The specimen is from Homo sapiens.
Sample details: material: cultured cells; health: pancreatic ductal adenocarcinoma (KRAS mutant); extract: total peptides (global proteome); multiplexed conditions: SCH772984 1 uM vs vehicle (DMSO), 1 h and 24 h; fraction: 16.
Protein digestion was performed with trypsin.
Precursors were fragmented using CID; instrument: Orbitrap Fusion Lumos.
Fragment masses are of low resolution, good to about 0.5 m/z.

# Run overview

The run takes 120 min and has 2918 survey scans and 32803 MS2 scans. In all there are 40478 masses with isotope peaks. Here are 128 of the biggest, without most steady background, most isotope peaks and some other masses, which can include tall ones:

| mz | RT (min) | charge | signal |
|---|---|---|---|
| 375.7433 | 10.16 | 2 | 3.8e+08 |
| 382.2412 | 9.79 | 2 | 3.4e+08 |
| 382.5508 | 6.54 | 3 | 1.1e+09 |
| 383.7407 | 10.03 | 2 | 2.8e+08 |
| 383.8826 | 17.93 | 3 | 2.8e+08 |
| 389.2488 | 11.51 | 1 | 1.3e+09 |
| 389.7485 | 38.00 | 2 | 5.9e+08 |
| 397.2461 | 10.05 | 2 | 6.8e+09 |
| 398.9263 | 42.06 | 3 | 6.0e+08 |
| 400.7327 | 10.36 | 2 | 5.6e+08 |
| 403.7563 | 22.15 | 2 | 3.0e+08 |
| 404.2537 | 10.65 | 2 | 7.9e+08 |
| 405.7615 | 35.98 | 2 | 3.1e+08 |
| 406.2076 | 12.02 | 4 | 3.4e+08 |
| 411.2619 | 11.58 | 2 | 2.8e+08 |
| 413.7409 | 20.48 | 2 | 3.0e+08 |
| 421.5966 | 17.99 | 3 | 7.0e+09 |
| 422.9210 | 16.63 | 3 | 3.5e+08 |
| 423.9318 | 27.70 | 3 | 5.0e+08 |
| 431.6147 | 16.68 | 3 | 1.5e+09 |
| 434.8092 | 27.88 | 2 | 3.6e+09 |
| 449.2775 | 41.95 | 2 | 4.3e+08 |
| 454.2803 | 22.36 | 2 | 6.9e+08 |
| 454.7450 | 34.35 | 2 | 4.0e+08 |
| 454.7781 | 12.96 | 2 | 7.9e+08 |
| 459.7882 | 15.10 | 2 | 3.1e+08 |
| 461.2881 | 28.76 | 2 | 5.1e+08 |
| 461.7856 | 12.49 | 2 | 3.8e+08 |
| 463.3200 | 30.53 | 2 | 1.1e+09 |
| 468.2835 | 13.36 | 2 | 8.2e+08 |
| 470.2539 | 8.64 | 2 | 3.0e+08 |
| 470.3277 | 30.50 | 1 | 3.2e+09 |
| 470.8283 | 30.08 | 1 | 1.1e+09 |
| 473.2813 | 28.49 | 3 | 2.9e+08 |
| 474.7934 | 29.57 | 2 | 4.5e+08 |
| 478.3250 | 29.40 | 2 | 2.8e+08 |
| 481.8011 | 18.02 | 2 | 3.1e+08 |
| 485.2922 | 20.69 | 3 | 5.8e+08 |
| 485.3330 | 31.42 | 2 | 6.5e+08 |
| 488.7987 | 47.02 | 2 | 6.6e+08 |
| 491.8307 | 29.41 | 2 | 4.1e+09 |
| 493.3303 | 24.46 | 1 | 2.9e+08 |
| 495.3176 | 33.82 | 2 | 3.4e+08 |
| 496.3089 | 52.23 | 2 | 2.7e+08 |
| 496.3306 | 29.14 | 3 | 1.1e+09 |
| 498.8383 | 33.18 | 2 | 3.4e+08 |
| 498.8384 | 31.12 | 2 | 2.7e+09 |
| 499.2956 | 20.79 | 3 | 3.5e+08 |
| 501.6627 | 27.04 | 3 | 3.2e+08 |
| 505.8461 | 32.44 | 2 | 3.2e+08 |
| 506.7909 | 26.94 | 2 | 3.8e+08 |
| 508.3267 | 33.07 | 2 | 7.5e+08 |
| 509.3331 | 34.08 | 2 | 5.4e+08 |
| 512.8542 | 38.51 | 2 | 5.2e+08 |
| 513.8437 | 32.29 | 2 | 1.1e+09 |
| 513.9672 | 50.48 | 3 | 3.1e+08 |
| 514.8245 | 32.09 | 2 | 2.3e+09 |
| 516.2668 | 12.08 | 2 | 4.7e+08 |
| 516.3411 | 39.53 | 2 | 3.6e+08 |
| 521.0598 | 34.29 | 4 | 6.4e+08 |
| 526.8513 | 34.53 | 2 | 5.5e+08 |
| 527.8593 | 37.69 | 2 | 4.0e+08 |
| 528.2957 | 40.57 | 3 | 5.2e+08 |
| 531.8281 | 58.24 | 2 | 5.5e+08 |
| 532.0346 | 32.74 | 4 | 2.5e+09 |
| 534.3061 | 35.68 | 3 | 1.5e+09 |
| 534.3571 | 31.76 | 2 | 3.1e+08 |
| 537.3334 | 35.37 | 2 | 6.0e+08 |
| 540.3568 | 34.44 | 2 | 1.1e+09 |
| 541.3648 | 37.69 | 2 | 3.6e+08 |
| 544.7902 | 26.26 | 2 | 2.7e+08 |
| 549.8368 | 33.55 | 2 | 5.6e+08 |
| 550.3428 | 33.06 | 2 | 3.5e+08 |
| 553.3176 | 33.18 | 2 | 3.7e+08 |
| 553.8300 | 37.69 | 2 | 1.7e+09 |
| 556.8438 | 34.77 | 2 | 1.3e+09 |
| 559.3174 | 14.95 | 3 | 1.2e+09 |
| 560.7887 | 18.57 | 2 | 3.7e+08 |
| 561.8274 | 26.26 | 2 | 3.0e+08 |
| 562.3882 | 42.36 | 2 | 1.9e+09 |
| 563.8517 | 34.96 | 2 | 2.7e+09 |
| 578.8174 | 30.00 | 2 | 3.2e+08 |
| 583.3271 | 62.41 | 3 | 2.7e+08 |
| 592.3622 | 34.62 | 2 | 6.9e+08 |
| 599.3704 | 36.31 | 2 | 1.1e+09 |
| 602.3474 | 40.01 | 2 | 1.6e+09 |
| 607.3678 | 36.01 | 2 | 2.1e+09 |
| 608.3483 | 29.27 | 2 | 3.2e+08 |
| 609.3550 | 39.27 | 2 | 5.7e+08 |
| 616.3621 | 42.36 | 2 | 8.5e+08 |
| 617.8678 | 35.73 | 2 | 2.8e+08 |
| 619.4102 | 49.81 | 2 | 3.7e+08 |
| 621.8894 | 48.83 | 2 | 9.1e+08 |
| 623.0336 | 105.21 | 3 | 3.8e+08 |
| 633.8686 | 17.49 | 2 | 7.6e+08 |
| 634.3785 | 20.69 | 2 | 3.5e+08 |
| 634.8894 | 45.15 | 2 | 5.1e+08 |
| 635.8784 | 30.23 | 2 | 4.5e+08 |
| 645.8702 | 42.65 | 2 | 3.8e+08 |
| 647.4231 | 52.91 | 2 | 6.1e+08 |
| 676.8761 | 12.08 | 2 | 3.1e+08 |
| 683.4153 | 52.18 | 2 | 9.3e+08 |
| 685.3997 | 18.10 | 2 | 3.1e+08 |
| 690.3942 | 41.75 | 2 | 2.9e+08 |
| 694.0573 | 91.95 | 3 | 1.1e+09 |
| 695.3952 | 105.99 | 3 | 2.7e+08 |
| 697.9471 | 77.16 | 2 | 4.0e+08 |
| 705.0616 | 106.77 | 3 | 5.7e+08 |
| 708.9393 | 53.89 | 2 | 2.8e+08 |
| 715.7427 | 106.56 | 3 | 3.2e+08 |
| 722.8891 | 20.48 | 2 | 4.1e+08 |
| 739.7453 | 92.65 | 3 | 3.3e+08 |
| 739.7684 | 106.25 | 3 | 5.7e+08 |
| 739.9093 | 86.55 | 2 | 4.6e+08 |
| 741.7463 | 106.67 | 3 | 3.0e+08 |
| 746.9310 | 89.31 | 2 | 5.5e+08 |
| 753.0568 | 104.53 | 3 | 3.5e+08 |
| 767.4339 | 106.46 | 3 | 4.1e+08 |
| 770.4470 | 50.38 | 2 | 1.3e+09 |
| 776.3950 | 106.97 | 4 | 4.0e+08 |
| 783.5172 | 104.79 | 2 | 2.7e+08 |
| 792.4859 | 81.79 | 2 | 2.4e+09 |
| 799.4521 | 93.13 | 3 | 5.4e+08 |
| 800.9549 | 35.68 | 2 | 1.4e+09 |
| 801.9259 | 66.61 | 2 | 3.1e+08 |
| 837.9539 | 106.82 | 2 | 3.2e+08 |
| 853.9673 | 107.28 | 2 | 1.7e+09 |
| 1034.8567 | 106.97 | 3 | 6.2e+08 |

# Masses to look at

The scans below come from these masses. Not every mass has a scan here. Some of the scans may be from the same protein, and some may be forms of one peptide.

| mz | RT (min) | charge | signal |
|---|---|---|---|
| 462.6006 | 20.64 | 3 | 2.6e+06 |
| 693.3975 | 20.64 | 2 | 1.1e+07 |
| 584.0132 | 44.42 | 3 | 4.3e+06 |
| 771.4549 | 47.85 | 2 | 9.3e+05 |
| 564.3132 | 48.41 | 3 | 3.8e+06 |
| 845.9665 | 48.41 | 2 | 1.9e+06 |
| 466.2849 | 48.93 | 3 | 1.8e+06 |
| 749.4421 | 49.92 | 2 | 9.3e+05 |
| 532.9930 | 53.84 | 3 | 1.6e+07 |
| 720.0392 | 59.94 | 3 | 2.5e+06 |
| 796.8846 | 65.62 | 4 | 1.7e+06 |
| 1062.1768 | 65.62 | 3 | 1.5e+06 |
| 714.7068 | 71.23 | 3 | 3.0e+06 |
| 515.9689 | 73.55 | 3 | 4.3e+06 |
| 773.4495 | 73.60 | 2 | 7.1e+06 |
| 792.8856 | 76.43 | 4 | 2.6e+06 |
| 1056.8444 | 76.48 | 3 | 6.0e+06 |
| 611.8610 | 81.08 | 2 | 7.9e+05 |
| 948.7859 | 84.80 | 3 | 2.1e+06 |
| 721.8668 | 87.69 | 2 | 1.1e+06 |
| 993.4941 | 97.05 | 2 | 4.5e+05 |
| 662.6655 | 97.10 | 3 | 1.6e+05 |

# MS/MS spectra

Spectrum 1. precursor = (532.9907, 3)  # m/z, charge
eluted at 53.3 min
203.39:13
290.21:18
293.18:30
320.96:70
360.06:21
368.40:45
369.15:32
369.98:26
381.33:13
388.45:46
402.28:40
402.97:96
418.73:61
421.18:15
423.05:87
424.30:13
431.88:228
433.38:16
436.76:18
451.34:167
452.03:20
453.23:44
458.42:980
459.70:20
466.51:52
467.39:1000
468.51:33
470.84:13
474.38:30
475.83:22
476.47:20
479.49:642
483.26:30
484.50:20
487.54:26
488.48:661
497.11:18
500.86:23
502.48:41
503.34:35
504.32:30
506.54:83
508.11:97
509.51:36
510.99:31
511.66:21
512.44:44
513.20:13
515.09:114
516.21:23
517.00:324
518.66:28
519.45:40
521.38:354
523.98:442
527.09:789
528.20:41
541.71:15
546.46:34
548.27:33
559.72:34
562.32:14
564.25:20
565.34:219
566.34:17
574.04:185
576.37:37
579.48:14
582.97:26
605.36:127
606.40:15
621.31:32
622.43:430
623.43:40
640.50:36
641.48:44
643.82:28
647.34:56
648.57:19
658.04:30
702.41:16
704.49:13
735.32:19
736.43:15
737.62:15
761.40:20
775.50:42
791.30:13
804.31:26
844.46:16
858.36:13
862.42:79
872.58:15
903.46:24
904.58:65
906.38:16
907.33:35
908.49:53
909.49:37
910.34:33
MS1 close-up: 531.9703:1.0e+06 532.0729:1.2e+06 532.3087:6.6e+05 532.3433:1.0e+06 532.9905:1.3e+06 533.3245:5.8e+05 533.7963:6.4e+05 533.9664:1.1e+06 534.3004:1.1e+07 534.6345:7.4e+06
Hits:
* (tmtpro)-TGIANTLGNK(tmtpro) (99%)
Peak annotations: 418.73 (y5²⁺), 431.88 (b6²⁺), 451.34 (y1), 475.83 (y6²⁺), 479.49 (b7-H2O²⁺), 488.48 (b7²⁺), 517.00 (b8²⁺), 527.09 (precursor-H2O³⁺), 565.34 (y2), 566.34 (y2 M+1), 574.04 (b9²⁺), 576.37 (b3), 605.36 (y3-NH3), 606.40 (y3-NH3 M+1), 622.43 (y3), 623.43 (y3 M+1), 647.34 (b4), 761.40 (b5), 862.42 (b6)

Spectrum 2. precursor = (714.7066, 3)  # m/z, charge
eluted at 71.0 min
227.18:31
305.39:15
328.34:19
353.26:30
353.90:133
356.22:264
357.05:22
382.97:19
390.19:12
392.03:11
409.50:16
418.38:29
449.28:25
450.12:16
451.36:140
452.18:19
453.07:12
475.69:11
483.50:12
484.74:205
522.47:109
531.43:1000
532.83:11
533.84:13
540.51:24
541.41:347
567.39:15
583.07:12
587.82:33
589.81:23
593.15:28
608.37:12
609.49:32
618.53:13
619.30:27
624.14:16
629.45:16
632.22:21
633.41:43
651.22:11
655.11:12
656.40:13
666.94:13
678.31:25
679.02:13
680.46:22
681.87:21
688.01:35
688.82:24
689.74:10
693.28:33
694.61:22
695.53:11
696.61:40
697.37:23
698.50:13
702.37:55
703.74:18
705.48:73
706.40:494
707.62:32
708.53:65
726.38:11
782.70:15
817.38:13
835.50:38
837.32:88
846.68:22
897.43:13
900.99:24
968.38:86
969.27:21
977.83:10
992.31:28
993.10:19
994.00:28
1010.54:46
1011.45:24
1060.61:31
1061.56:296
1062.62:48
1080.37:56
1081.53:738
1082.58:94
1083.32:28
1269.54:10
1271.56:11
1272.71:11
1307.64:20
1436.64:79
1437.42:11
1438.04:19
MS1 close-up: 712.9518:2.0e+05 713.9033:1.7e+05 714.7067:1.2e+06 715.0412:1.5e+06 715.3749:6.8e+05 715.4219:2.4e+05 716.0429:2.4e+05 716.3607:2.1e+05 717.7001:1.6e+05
Hits:
* (tmtpro)-MMGSADALPEEPSAK(tmtpro) (99%)
Peak annotations: 353.90 (y4²⁺), 356.22 (b4²⁺), 418.38 (y5²⁺), 451.36 (y1), 452.18 (y1 M+1), 484.74 (b7²⁺), 522.47 (y2 or y7-H2O²⁺), 531.43 (y7²⁺), 541.41 (b8²⁺), 587.82 (y8²⁺), 589.81 (b9²⁺), 609.49 (y3), 693.28 (b4-H2O), 706.40 (y4), 835.50 (y5), 837.32 (b14-H2O²⁺), 968.38 (b7), 969.27 (b7 M+1), 1061.56 (y7), 1062.62 (y7 M+1), 1081.53 (b8), 1082.58 (b8 M+1), 1307.64 (b10), 1436.64 (b11)

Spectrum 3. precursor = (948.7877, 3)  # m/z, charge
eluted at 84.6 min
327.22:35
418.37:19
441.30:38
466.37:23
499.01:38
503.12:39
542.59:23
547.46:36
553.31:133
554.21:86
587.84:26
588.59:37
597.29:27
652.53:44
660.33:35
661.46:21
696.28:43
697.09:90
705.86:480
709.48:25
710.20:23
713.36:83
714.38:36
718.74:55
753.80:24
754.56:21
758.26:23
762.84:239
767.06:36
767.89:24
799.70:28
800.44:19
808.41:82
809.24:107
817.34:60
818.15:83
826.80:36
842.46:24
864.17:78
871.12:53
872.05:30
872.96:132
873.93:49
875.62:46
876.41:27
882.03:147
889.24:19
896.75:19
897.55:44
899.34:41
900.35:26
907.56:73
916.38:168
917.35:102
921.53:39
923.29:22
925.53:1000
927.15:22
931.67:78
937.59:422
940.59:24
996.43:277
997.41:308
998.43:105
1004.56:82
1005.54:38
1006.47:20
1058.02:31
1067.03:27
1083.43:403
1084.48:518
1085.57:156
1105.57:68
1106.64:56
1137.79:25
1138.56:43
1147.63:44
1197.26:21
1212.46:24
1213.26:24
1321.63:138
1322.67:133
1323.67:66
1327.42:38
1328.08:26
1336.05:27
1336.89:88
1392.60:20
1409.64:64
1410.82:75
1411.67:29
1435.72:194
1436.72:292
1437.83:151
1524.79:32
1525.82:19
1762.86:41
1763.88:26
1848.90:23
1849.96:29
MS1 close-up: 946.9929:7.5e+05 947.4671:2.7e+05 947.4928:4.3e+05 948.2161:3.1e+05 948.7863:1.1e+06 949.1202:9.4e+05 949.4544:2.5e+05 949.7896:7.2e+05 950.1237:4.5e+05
Hits:
* (tmtpro)-LELTNETSENPTQSPWC(cam)SQYR (99%)
Peak annotations: 418.37 (b1), 466.37 (y3), 547.46 (b2), 553.31 (y4), 660.33 (b3), 713.36 (y5), 714.38 (y5 M+1), 767.06 (b11²⁺), 808.41 (b12-H2O²⁺), 826.80 (y13²⁺), 875.62 (b5), 899.34 (y6), 900.35 (y6 M+1), 916.38 (b14-H2O²⁺ or b14-NH3²⁺), 996.43 (y7), 1004.56 (b6), 1005.54 (b6 M+1), 1083.43 (y8), 1105.57 (b7), 1106.64 (b7 M+1), 1321.63 (b9), 1322.67 (b9 M+1), 1409.64 (y11), 1435.72 (b10), 1848.90 (b14), 1849.96 (b14 M+1)

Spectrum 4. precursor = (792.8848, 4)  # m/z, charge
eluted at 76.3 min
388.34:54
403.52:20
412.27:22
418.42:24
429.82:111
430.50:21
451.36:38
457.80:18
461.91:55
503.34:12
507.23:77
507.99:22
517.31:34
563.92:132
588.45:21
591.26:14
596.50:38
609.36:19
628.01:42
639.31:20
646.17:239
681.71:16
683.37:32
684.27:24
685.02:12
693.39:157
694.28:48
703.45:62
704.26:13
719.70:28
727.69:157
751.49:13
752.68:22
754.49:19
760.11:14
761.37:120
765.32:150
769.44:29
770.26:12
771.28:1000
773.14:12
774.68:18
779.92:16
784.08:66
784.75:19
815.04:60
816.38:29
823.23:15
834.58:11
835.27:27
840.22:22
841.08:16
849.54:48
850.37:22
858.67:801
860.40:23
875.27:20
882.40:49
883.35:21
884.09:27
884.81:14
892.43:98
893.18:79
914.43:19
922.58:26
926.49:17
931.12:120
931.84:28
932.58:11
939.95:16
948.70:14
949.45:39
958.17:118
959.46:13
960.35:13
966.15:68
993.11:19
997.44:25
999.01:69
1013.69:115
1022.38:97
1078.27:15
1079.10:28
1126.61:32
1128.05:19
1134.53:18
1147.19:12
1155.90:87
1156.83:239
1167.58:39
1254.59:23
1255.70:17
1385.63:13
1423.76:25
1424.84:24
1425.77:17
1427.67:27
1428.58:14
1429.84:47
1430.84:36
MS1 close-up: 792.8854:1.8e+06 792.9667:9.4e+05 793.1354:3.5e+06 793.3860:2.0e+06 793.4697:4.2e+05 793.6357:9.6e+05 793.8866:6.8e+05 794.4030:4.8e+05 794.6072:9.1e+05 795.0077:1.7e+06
Hits:
* (tmtpro)-N(deam)GNYC(cam)VLQMDQSYK(tmtpro)PDENEVR (90%)
* (tmtpro)-NGN(deam)YC(cam)VLQMDQSYK(tmtpro)PDENEVR (10%)
These differ only in where the modification sits.
Peak annotations (best match): 403.52 (y3), 429.82 (y7²⁺), 517.31 (y4), 563.92 (b7²⁺), 646.17 (y8²⁺ or y5), 693.39 (b9²⁺), 727.69 (y9²⁺), 761.37 (y6), 771.28 (y10²⁺), 815.04 (b11²⁺), 835.27 (y11²⁺), 858.67 (b12²⁺ or y7), 892.43 (y12²⁺ or y19-H2O³⁺), 931.12 (b13-H2O²⁺), 958.17 (y13²⁺), 1013.69 (b6), 1022.38 (y14²⁺), 1126.61 (b7), 1155.90 (b14²⁺), 1254.59 (b8), 1255.70 (b8 M+1)

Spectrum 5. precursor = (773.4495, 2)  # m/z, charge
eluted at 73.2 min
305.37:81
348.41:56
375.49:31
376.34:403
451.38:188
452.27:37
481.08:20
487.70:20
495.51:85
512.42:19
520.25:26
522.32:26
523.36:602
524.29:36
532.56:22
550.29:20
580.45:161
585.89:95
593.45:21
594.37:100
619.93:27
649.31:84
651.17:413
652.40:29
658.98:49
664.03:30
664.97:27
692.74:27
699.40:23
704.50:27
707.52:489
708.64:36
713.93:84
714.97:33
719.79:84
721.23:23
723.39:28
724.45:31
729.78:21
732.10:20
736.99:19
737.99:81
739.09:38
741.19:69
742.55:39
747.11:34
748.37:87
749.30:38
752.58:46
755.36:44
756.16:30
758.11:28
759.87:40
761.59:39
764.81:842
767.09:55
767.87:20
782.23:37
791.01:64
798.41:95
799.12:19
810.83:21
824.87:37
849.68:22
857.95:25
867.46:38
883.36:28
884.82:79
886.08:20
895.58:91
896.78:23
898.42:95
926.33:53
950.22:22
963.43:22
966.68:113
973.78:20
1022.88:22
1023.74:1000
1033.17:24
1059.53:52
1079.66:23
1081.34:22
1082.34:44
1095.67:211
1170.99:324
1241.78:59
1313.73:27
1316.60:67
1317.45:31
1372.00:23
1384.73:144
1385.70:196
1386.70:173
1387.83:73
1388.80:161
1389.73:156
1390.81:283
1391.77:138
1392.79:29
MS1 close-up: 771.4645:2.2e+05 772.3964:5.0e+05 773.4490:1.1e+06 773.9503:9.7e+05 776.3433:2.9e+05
Hits:
* (tmtpro)-AFPQFAEK(tmtpro) (99%)
Peak annotations: 348.41 (a1), 376.34 (b1), 451.38 (y1), 452.27 (y1 M+1), 495.51 (a2), 523.36 (b2), 524.29 (b2 M+1), 580.45 (y2), 585.89 (y7²⁺), 651.17 (y3), 748.37 (b4), 749.30 (b4 M+1), 764.81 (precursor-H2O²⁺), 798.41 (y4), 895.58 (b5), 896.78 (b5 M+1), 966.68 (b6), 1023.74 (y6), 1095.67 (b7), 1170.99 (y7)

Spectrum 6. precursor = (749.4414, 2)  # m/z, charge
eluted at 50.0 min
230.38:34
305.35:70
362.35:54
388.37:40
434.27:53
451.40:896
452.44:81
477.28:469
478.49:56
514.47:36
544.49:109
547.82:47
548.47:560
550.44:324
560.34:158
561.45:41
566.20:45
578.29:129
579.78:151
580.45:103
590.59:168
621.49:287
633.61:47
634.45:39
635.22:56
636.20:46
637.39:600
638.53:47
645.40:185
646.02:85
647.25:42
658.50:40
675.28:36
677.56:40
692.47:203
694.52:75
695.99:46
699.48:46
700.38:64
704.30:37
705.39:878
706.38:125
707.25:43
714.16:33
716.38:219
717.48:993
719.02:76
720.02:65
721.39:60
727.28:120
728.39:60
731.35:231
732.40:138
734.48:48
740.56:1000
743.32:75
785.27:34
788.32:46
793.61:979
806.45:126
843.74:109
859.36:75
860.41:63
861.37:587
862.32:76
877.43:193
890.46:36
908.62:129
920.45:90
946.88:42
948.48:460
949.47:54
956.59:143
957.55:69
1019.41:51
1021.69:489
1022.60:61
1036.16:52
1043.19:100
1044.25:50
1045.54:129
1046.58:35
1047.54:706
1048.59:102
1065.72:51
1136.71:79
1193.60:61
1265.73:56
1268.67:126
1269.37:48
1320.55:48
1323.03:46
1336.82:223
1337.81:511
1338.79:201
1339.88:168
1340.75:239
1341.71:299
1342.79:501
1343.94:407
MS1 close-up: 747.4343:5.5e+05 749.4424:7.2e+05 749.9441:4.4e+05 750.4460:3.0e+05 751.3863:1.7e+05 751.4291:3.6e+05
Hits:
* (tmtpro)-GDLDTAAVK(tmtpro) (99%)
Peak annotations: 362.35 (b1), 434.27 (y1-NH3), 451.40 (y1), 452.44 (y1 M+1), 477.28 (b2), 550.44 (y2), 621.49 (y3), 692.47 (y4), 705.39 (b4), 706.38 (b4 M+1), 740.56 (precursor-H2O²⁺), 793.61 (y5), 806.45 (b5), 877.43 (b6), 890.46 (y6-H2O), 908.62 (y6), 948.48 (b7), 949.47 (b7 M+1), 1021.69 (y7), 1022.60 (y7 M+1), 1047.54 (b8), 1048.59 (b8 M+1), 1136.71 (y8)

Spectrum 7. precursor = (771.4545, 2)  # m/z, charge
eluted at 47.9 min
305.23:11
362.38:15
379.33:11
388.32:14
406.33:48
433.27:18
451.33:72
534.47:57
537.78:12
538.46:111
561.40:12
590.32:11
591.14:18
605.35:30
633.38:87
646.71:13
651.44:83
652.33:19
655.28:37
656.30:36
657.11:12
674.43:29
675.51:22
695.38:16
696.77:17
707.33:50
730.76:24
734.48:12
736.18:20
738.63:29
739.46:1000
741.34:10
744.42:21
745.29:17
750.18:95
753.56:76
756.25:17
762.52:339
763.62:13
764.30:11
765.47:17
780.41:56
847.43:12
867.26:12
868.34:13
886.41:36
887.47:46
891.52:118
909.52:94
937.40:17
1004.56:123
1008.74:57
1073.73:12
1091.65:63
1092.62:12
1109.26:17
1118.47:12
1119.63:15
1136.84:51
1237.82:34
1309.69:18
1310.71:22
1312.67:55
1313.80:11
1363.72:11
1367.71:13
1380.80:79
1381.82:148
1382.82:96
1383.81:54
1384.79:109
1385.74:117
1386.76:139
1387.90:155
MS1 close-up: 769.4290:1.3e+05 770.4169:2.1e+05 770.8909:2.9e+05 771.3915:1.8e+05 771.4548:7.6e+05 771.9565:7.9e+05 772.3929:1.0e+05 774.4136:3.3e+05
Hits:
* (tmtpro)-TQVEELSK(tmtpro) (99%)
Peak annotations: 406.33 (b1), 451.33 (y1), 534.47 (b2), 538.46 (y2), 605.35 (a3), 633.38 (b3), 651.44 (y3), 652.33 (y3 M+1), 744.42 (b4-H2O), 780.41 (y4), 891.52 (b5), 909.52 (y5), 1004.56 (b6), 1008.74 (y6), 1091.65 (b7), 1092.62 (b7 M+1), 1136.84 (y7)

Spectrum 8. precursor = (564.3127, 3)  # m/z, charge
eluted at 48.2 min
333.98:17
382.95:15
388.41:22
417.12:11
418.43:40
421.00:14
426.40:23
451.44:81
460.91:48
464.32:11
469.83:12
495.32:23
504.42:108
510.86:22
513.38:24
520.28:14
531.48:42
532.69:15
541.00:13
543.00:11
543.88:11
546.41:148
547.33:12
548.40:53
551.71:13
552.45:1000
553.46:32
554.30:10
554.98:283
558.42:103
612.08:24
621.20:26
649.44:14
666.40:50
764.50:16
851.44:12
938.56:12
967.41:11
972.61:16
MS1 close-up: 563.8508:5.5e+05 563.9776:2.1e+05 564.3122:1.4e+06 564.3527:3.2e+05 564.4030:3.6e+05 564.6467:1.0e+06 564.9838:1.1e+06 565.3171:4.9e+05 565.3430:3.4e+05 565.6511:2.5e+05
Hits:
* (tmtpro)-TNPFSSSTNK(tmtpro) (90%)
Peak annotations: 426.40 (b5²⁺), 451.44 (y1), 460.91 (b6-H2O²⁺), 504.42 (b7-H2O²⁺), 513.38 (b7²⁺), 548.40 (y2-NH3), 554.98 (b8-H2O²⁺), 558.42 (precursor-H2O³⁺), 612.08 (b9-H2O²⁺), 621.20 (b9²⁺), 666.40 (y3)

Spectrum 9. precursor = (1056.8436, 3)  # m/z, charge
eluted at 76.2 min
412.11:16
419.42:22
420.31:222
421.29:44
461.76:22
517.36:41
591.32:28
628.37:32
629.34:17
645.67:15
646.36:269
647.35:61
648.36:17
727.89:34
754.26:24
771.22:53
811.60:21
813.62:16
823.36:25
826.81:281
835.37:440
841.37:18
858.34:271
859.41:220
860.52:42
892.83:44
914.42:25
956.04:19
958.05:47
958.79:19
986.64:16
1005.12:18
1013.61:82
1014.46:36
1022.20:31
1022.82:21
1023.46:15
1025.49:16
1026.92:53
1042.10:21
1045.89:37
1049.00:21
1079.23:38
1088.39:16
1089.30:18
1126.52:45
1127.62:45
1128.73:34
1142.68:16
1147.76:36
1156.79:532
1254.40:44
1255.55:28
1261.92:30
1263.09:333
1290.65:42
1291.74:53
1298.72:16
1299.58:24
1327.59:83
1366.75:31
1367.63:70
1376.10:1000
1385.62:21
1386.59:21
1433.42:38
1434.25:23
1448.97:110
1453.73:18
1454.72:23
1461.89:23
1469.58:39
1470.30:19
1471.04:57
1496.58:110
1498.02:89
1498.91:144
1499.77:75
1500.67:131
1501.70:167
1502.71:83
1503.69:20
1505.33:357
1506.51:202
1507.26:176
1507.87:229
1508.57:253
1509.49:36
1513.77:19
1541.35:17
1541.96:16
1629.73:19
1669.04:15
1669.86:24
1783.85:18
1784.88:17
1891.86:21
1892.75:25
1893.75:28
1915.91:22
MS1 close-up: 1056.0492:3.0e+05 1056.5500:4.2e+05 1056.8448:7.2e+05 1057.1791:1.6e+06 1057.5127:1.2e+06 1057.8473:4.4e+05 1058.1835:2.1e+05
The same neutral mass as scan 4, at another charge and at about the same time. Recurring here: scan 4's b7, y4, y11²⁺, y13²⁺ and y14²⁺.
Hits:
* (tmtpro)-N(deam)GNYC(cam)VLQMDQSYK(tmtpro)PDENEVR (95%)
* (tmtpro)-NGN(deam)YC(cam)VLQMDQSYK(tmtpro)PDENEVR (5%)
These differ only in where the modification sits.
Peak annotations (best match): 420.31 (b1), 421.29 (b1 M+1), 517.36 (y4), 591.32 (b3), 628.37 (y5-H2O), 629.34 (y5-H2O M+1), 646.36 (y5), 647.35 (y5 M+1), 754.26 (b4), 835.37 (y11²⁺), 858.34 (y7 or b12²⁺), 914.42 (b5), 958.05 (y13²⁺), 1013.61 (b6 or y14-NH3²⁺), 1022.20 (y14²⁺), 1126.52 (b7), 1290.65 (y8), 1367.63 (b9-H2O), 1385.62 (b9), 1386.59 (b9 M+1), 1498.02 (b20²⁺), 1500.67 (b10)

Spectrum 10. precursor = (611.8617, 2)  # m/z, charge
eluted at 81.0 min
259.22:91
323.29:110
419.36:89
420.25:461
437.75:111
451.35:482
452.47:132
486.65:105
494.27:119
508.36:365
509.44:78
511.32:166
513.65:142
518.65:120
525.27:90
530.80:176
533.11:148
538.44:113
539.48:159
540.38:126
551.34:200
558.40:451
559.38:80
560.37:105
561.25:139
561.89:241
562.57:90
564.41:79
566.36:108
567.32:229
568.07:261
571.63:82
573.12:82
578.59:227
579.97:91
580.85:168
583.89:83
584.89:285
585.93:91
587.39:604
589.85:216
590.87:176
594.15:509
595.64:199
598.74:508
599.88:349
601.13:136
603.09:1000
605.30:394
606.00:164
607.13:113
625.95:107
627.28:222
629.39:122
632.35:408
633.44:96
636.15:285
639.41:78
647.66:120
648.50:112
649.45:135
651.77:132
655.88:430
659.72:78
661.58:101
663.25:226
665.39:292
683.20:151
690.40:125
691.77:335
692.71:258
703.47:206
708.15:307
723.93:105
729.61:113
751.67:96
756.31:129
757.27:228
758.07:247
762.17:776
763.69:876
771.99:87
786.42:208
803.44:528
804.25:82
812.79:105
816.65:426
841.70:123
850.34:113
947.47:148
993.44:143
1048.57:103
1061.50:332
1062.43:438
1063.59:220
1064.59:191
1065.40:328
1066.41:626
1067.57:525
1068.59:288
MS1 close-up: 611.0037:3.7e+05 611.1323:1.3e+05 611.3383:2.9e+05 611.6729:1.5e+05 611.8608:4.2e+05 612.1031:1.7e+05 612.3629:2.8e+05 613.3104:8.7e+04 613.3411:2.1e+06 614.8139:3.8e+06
Hits:
* (tmtpro)-DIVALMTR (90%)
Peak annotations: 420.25 (b1), 603.09 (precursor-H2O²⁺), 632.35 (b3), 633.44 (b3 M+1), 690.40 (y6), 703.47 (b4), 803.44 (y7), 804.25 (y7 M+1), 816.65 (b5), 947.47 (b6), 1048.57 (b7)

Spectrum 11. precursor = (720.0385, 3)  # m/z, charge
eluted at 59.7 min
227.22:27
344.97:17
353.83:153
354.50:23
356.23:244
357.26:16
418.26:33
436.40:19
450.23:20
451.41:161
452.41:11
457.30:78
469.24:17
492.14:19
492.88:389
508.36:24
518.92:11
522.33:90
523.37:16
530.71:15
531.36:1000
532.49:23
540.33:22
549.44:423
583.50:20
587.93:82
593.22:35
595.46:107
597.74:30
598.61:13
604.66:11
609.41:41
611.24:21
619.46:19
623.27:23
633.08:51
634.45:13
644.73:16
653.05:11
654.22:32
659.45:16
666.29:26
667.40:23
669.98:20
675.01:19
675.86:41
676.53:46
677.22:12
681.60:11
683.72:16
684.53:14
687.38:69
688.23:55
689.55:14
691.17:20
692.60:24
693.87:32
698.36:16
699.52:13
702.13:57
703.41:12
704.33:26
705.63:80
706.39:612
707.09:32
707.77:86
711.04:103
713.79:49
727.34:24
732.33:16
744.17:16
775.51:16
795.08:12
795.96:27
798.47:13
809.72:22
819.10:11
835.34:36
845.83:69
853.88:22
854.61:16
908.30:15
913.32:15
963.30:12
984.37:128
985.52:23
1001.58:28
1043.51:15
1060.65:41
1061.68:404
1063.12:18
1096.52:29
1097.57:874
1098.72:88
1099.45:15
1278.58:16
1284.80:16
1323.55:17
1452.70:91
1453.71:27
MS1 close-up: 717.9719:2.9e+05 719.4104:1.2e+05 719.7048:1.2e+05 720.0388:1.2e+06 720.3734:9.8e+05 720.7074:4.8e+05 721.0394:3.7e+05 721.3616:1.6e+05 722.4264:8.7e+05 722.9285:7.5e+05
Relative to scan 2, the neutral mass is about 16.00 Da heavier. Shared peaks include scan 2's y3, y4, y4²⁺, y5, y5²⁺, y7, y7²⁺ and y8²⁺. Moved by the same mass, divided by the ion's charge: that scan's b7 to 984.37, b7²⁺ to 492.88, b8 to 1097.57, b8²⁺ to 549.44, b9²⁺ to 597.74.
Hits:
* (tmtpro)-M(ox)MGSADALPEEPSAK(tmtpro) (80%)
* (tmtpro)-MM(ox)GSADALPEEPSAK(tmtpro) (15%)
These differ only in where the modification sits.
Peak annotations (best match): 353.83 (y4²⁺), 418.26 (y5²⁺), 451.41 (y1), 492.88 (b7²⁺), 522.33 (y2), 523.37 (y2 M+1), 531.36 (y7²⁺), 540.33 (b8-H2O²⁺), 549.44 (b8²⁺), 587.93 (y8²⁺), 597.74 (b9²⁺), 609.41 (y3), 706.39 (y4), 707.77 (y11-H2O²⁺ or y11-NH3²⁺), 727.34 (b4), 835.34 (y5), 853.88 (y14²⁺), 984.37 (b7), 985.52 (b7 M+1), 1061.68 (y7), 1097.57 (b8), 1098.72 (b8 M+1), 1452.70 (b11), 1453.71 (b11 M+1)

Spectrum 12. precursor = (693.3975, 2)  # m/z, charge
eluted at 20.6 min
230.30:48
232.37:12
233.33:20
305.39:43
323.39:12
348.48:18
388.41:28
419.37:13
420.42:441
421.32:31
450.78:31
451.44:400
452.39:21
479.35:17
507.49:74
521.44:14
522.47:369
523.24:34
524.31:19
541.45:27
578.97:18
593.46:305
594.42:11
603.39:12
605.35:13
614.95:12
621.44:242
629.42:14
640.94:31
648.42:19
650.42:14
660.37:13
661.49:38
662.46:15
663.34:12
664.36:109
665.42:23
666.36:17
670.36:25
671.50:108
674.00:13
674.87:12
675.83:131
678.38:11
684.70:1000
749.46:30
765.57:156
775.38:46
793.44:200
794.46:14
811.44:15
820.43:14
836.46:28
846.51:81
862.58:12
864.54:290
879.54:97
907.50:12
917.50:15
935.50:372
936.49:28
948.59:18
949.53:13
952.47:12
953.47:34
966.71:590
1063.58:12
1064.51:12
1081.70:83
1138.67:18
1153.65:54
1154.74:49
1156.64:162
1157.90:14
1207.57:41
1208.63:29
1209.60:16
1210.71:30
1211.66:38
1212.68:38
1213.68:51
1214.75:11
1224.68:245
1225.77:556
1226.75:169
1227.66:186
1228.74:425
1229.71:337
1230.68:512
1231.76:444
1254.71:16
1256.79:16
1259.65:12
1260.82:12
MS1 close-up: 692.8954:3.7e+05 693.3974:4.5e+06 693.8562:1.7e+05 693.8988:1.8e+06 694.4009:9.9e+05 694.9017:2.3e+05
Hits:
* (tmtpro)-DSNATAAK(tmtpro) (98%)
Peak annotations: 420.42 (b1), 421.32 (b1 M+1), 451.44 (y1), 452.39 (y1 M+1), 507.49 (b2), 522.47 (y2), 593.46 (y3 or a3), 621.44 (b3), 664.36 (a4), 684.70 (precursor-H2O²⁺), 765.57 (y5), 775.38 (b5-H2O), 793.44 (b5), 794.46 (b5 M+1), 836.46 (a6), 846.51 (b6-H2O), 864.54 (b6), 879.54 (y6), 935.50 (b7), 936.49 (b7 M+1), 966.71 (y7)

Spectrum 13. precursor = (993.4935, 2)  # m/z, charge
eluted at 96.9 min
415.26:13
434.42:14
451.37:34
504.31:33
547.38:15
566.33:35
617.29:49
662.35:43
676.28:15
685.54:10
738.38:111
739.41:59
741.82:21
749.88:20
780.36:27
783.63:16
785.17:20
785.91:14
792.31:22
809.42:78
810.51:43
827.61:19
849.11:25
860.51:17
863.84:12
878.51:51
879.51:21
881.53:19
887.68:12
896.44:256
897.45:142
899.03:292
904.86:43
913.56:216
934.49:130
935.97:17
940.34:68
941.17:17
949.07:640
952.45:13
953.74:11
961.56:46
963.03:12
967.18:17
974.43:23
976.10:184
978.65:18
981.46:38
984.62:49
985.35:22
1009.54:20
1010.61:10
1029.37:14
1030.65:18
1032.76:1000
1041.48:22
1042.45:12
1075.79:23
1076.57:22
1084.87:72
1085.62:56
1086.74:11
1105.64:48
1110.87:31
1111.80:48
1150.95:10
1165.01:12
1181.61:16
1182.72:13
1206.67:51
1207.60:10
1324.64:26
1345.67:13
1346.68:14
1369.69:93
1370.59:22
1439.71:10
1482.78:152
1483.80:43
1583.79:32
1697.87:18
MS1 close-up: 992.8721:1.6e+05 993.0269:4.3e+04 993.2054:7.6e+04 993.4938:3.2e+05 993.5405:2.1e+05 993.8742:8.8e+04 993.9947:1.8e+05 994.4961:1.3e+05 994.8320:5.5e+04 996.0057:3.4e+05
Hits:
* (tmtpro)-ELDPTNMTYITNQAA (90%)
Peak annotations: 504.31 (y5), 617.29 (y6), 662.35 (b3), 780.36 (y7), 974.43 (b6), 984.62 (precursor-H2O²⁺), 1105.64 (b7), 1206.67 (b8), 1207.60 (b8 M+1), 1324.64 (y12), 1369.69 (b9), 1370.59 (b9 M+1), 1482.78 (b10), 1483.80 (b10 M+1), 1583.79 (b11), 1697.87 (b12)

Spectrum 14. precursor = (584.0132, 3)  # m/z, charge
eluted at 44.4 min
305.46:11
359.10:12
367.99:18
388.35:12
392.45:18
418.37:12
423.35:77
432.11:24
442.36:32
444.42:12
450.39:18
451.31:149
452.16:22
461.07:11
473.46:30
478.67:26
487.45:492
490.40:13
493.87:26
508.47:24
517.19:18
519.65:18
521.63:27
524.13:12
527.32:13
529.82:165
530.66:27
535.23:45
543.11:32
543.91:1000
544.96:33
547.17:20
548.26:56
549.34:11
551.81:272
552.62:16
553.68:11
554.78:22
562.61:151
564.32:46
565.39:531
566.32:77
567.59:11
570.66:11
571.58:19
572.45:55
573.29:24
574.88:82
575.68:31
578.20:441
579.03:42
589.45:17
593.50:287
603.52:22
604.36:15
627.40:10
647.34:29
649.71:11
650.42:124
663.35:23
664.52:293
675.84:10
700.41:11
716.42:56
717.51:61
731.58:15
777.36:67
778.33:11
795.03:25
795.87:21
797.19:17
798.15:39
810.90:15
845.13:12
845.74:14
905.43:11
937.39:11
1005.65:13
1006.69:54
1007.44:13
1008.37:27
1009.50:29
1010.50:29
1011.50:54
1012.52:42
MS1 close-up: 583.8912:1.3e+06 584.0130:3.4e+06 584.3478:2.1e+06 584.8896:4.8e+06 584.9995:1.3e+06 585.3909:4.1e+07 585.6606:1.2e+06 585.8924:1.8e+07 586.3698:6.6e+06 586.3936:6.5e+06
Hits:
* (tmtpro)-HFQQQLVNK(tmtpro) (99%)
Peak annotations: 423.35 (b4²⁺), 442.36 (b1), 451.31 (y1), 452.16 (y1 M+1), 487.45 (b5²⁺), 543.91 (b6²⁺), 565.39 (y2), 566.32 (y2 M+1), 578.20 (precursor-H2O³⁺), 593.50 (b7²⁺), 650.42 (b8²⁺), 664.52 (y3), 717.51 (b3)

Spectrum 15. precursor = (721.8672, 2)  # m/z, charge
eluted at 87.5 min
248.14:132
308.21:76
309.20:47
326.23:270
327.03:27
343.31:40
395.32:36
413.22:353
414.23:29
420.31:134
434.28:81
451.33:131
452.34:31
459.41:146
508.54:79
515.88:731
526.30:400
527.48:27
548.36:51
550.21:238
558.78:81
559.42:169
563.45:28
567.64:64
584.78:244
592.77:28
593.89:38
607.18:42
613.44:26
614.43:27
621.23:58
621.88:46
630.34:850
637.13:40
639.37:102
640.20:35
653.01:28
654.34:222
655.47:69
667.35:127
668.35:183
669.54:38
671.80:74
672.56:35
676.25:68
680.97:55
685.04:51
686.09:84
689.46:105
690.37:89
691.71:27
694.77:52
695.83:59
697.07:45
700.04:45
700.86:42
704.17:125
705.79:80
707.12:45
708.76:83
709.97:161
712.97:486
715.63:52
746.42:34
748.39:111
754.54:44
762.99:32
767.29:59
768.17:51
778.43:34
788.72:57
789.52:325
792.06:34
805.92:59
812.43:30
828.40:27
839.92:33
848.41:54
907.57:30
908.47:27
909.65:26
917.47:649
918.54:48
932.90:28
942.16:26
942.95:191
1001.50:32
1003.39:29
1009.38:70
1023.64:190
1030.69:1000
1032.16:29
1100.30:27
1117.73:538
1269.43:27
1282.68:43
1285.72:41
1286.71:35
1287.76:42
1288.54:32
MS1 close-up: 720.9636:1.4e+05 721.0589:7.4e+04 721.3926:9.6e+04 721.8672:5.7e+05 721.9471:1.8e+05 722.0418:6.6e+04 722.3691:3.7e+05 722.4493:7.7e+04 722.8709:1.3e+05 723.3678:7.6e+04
Hits:
* (tmtpro)-ENQLQLSC(cam)F (99%)
Peak annotations: 308.21 (y2-H2O), 326.23 (y2), 413.22 (y3), 414.23 (y3 M+1), 434.28 (b1), 526.30 (y4), 527.48 (y4 M+1), 548.36 (b2), 654.34 (y5), 655.47 (y5 M+1), 712.97 (precursor-H2O²⁺), 789.52 (b4), 917.47 (b5), 918.54 (b5 M+1), 1030.69 (b6), 1117.73 (b7)

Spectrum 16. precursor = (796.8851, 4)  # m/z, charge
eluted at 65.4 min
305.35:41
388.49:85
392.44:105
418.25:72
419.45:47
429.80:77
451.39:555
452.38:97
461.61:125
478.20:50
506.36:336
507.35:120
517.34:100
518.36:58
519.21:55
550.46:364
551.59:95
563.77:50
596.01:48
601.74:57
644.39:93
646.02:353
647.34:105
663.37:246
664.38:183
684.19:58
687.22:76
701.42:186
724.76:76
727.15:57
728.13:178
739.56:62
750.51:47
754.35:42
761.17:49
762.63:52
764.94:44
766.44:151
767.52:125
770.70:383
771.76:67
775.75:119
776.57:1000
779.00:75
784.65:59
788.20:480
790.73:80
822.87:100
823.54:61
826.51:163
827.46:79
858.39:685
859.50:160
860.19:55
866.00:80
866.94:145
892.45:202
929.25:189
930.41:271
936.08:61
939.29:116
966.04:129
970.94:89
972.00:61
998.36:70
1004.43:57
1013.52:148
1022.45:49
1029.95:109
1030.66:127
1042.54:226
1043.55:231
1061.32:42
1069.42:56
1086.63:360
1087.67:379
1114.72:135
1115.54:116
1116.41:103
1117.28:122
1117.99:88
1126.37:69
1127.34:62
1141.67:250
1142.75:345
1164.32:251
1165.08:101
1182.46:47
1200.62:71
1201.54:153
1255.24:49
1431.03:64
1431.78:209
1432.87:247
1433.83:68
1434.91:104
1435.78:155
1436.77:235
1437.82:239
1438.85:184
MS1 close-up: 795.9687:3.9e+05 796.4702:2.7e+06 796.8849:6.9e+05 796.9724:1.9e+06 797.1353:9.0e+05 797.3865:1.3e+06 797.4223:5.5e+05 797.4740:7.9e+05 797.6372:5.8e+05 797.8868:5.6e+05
Compared with scan 4, this peptide measures about 16.00 Da heavier. Shared peaks include that scan's b6, b7, y4 and y7²⁺. Shifted by that mass, divided by the ion's charge: scan 4's b11²⁺ to 822.87, b14²⁺ to 1164.32, y13²⁺ to 966.04, y14²⁺ to 1029.95.
Hits:
* (tmtpro)-N(deam)GNYC(cam)VLQM(ox)DQSYK(tmtpro)PDENEVR (85%)
* (tmtpro)-NGN(deam)YC(cam)VLQM(ox)DQSYK(tmtpro)PDENEVR (15%)
These differ only in where the modification sits.
Peak annotations (best match): 429.80 (y7²⁺), 517.34 (y4), 646.02 (y8²⁺ or y5), 754.35 (b4), 770.70 (y10²⁺), 822.87 (b11²⁺), 858.39 (y7), 859.50 (y7 M+1), 892.45 (y12²⁺), 966.04 (y13²⁺), 1013.52 (b6), 1029.95 (y14²⁺), 1086.63 (y15²⁺), 1126.37 (b7), 1127.34 (b7 M+1), 1164.32 (b14²⁺), 1435.78 (y9-H2O), 1436.77 (y9-NH3), 1437.82 (y9-NH3 M+1)

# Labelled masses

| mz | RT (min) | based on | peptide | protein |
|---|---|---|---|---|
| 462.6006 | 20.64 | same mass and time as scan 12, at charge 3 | (tmtpro)-DSNATAAK(tmtpro) | SDAD1 |
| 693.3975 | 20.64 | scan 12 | (tmtpro)-DSNATAAK(tmtpro) | SDAD1 |
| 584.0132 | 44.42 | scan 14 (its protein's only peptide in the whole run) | (tmtpro)-HFQQQLVNK(tmtpro) | FASTKD1 (rests on one peptide) |
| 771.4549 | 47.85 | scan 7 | (tmtpro)-TQVEELSK(tmtpro) | AGGF1 |
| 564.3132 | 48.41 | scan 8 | (tmtpro)-TNPFSSSTNK(tmtpro) | SDAD1 |
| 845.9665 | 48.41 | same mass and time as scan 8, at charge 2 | (tmtpro)-TNPFSSSTNK(tmtpro) | SDAD1 |
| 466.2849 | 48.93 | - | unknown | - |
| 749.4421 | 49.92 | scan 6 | (tmtpro)-GDLDTAAVK(tmtpro) | TOP2B |
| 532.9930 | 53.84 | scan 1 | (tmtpro)-TGIANTLGNK(tmtpro) | INPPL1 (or a close relative) |
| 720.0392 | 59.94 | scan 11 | (tmtpro)-M(ox)MGSADALPEEPSAK(tmtpro) (site uncertain) | USP14 |
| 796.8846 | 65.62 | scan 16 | (tmtpro)-N(deam)GNYC(cam)VLQM(ox)DQSYK(tmtpro)PDENEVR (site uncertain) | ATIC |
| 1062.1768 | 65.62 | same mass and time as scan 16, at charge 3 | (tmtpro)-N(deam)GNYC(cam)VLQM(ox)DQSYK(tmtpro)PDENEVR (site uncertain) | ATIC |
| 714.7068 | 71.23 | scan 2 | (tmtpro)-MMGSADALPEEPSAK(tmtpro) | USP14 |
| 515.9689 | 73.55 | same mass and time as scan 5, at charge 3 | (tmtpro)-AFPQFAEK(tmtpro) | USP14 |
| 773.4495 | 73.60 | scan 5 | (tmtpro)-AFPQFAEK(tmtpro) | USP14 |
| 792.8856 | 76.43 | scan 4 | (tmtpro)-N(deam)GNYC(cam)VLQMDQSYK(tmtpro)PDENEVR (site uncertain) | ATIC |
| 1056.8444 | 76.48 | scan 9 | (tmtpro)-N(deam)GNYC(cam)VLQMDQSYK(tmtpro)PDENEVR (site uncertain) | ATIC |
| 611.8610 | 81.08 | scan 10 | (tmtpro)-DIVALMTR | TOP2B |
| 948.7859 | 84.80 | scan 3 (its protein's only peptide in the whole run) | (tmtpro)-LELTNETSENPTQSPWC(cam)SQYR | BUB1B (rests on one peptide) |
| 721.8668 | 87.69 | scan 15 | (tmtpro)-ENQLQLSC(cam)F | USP14 |
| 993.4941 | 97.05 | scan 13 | (tmtpro)-ELDPTNMTYITNQAA | STIP1 |
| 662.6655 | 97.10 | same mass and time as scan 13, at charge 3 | (tmtpro)-ELDPTNMTYITNQAA | STIP1 |

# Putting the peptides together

- Scans 2, 5, 11 and 15: 3 peptides of Ubiquitin carboxyl-terminal hydrolase 14 (USP14, P54578). These scans cover residues 71-85, 182-189 and 270-278 of its 494 residues.
- Scans 6 and 10: 2 peptides of DNA topoisomerase 2-beta (TOP2B, Q02880). These scans cover residues 255-262 and 1263-1271 of its 1626 residues.
- Scans 8 and 12: 2 peptides of Protein SDA1 homolog (SDAD1, Q9NVU7). These scans cover residues 171-178 and 634-643 of its 687 residues.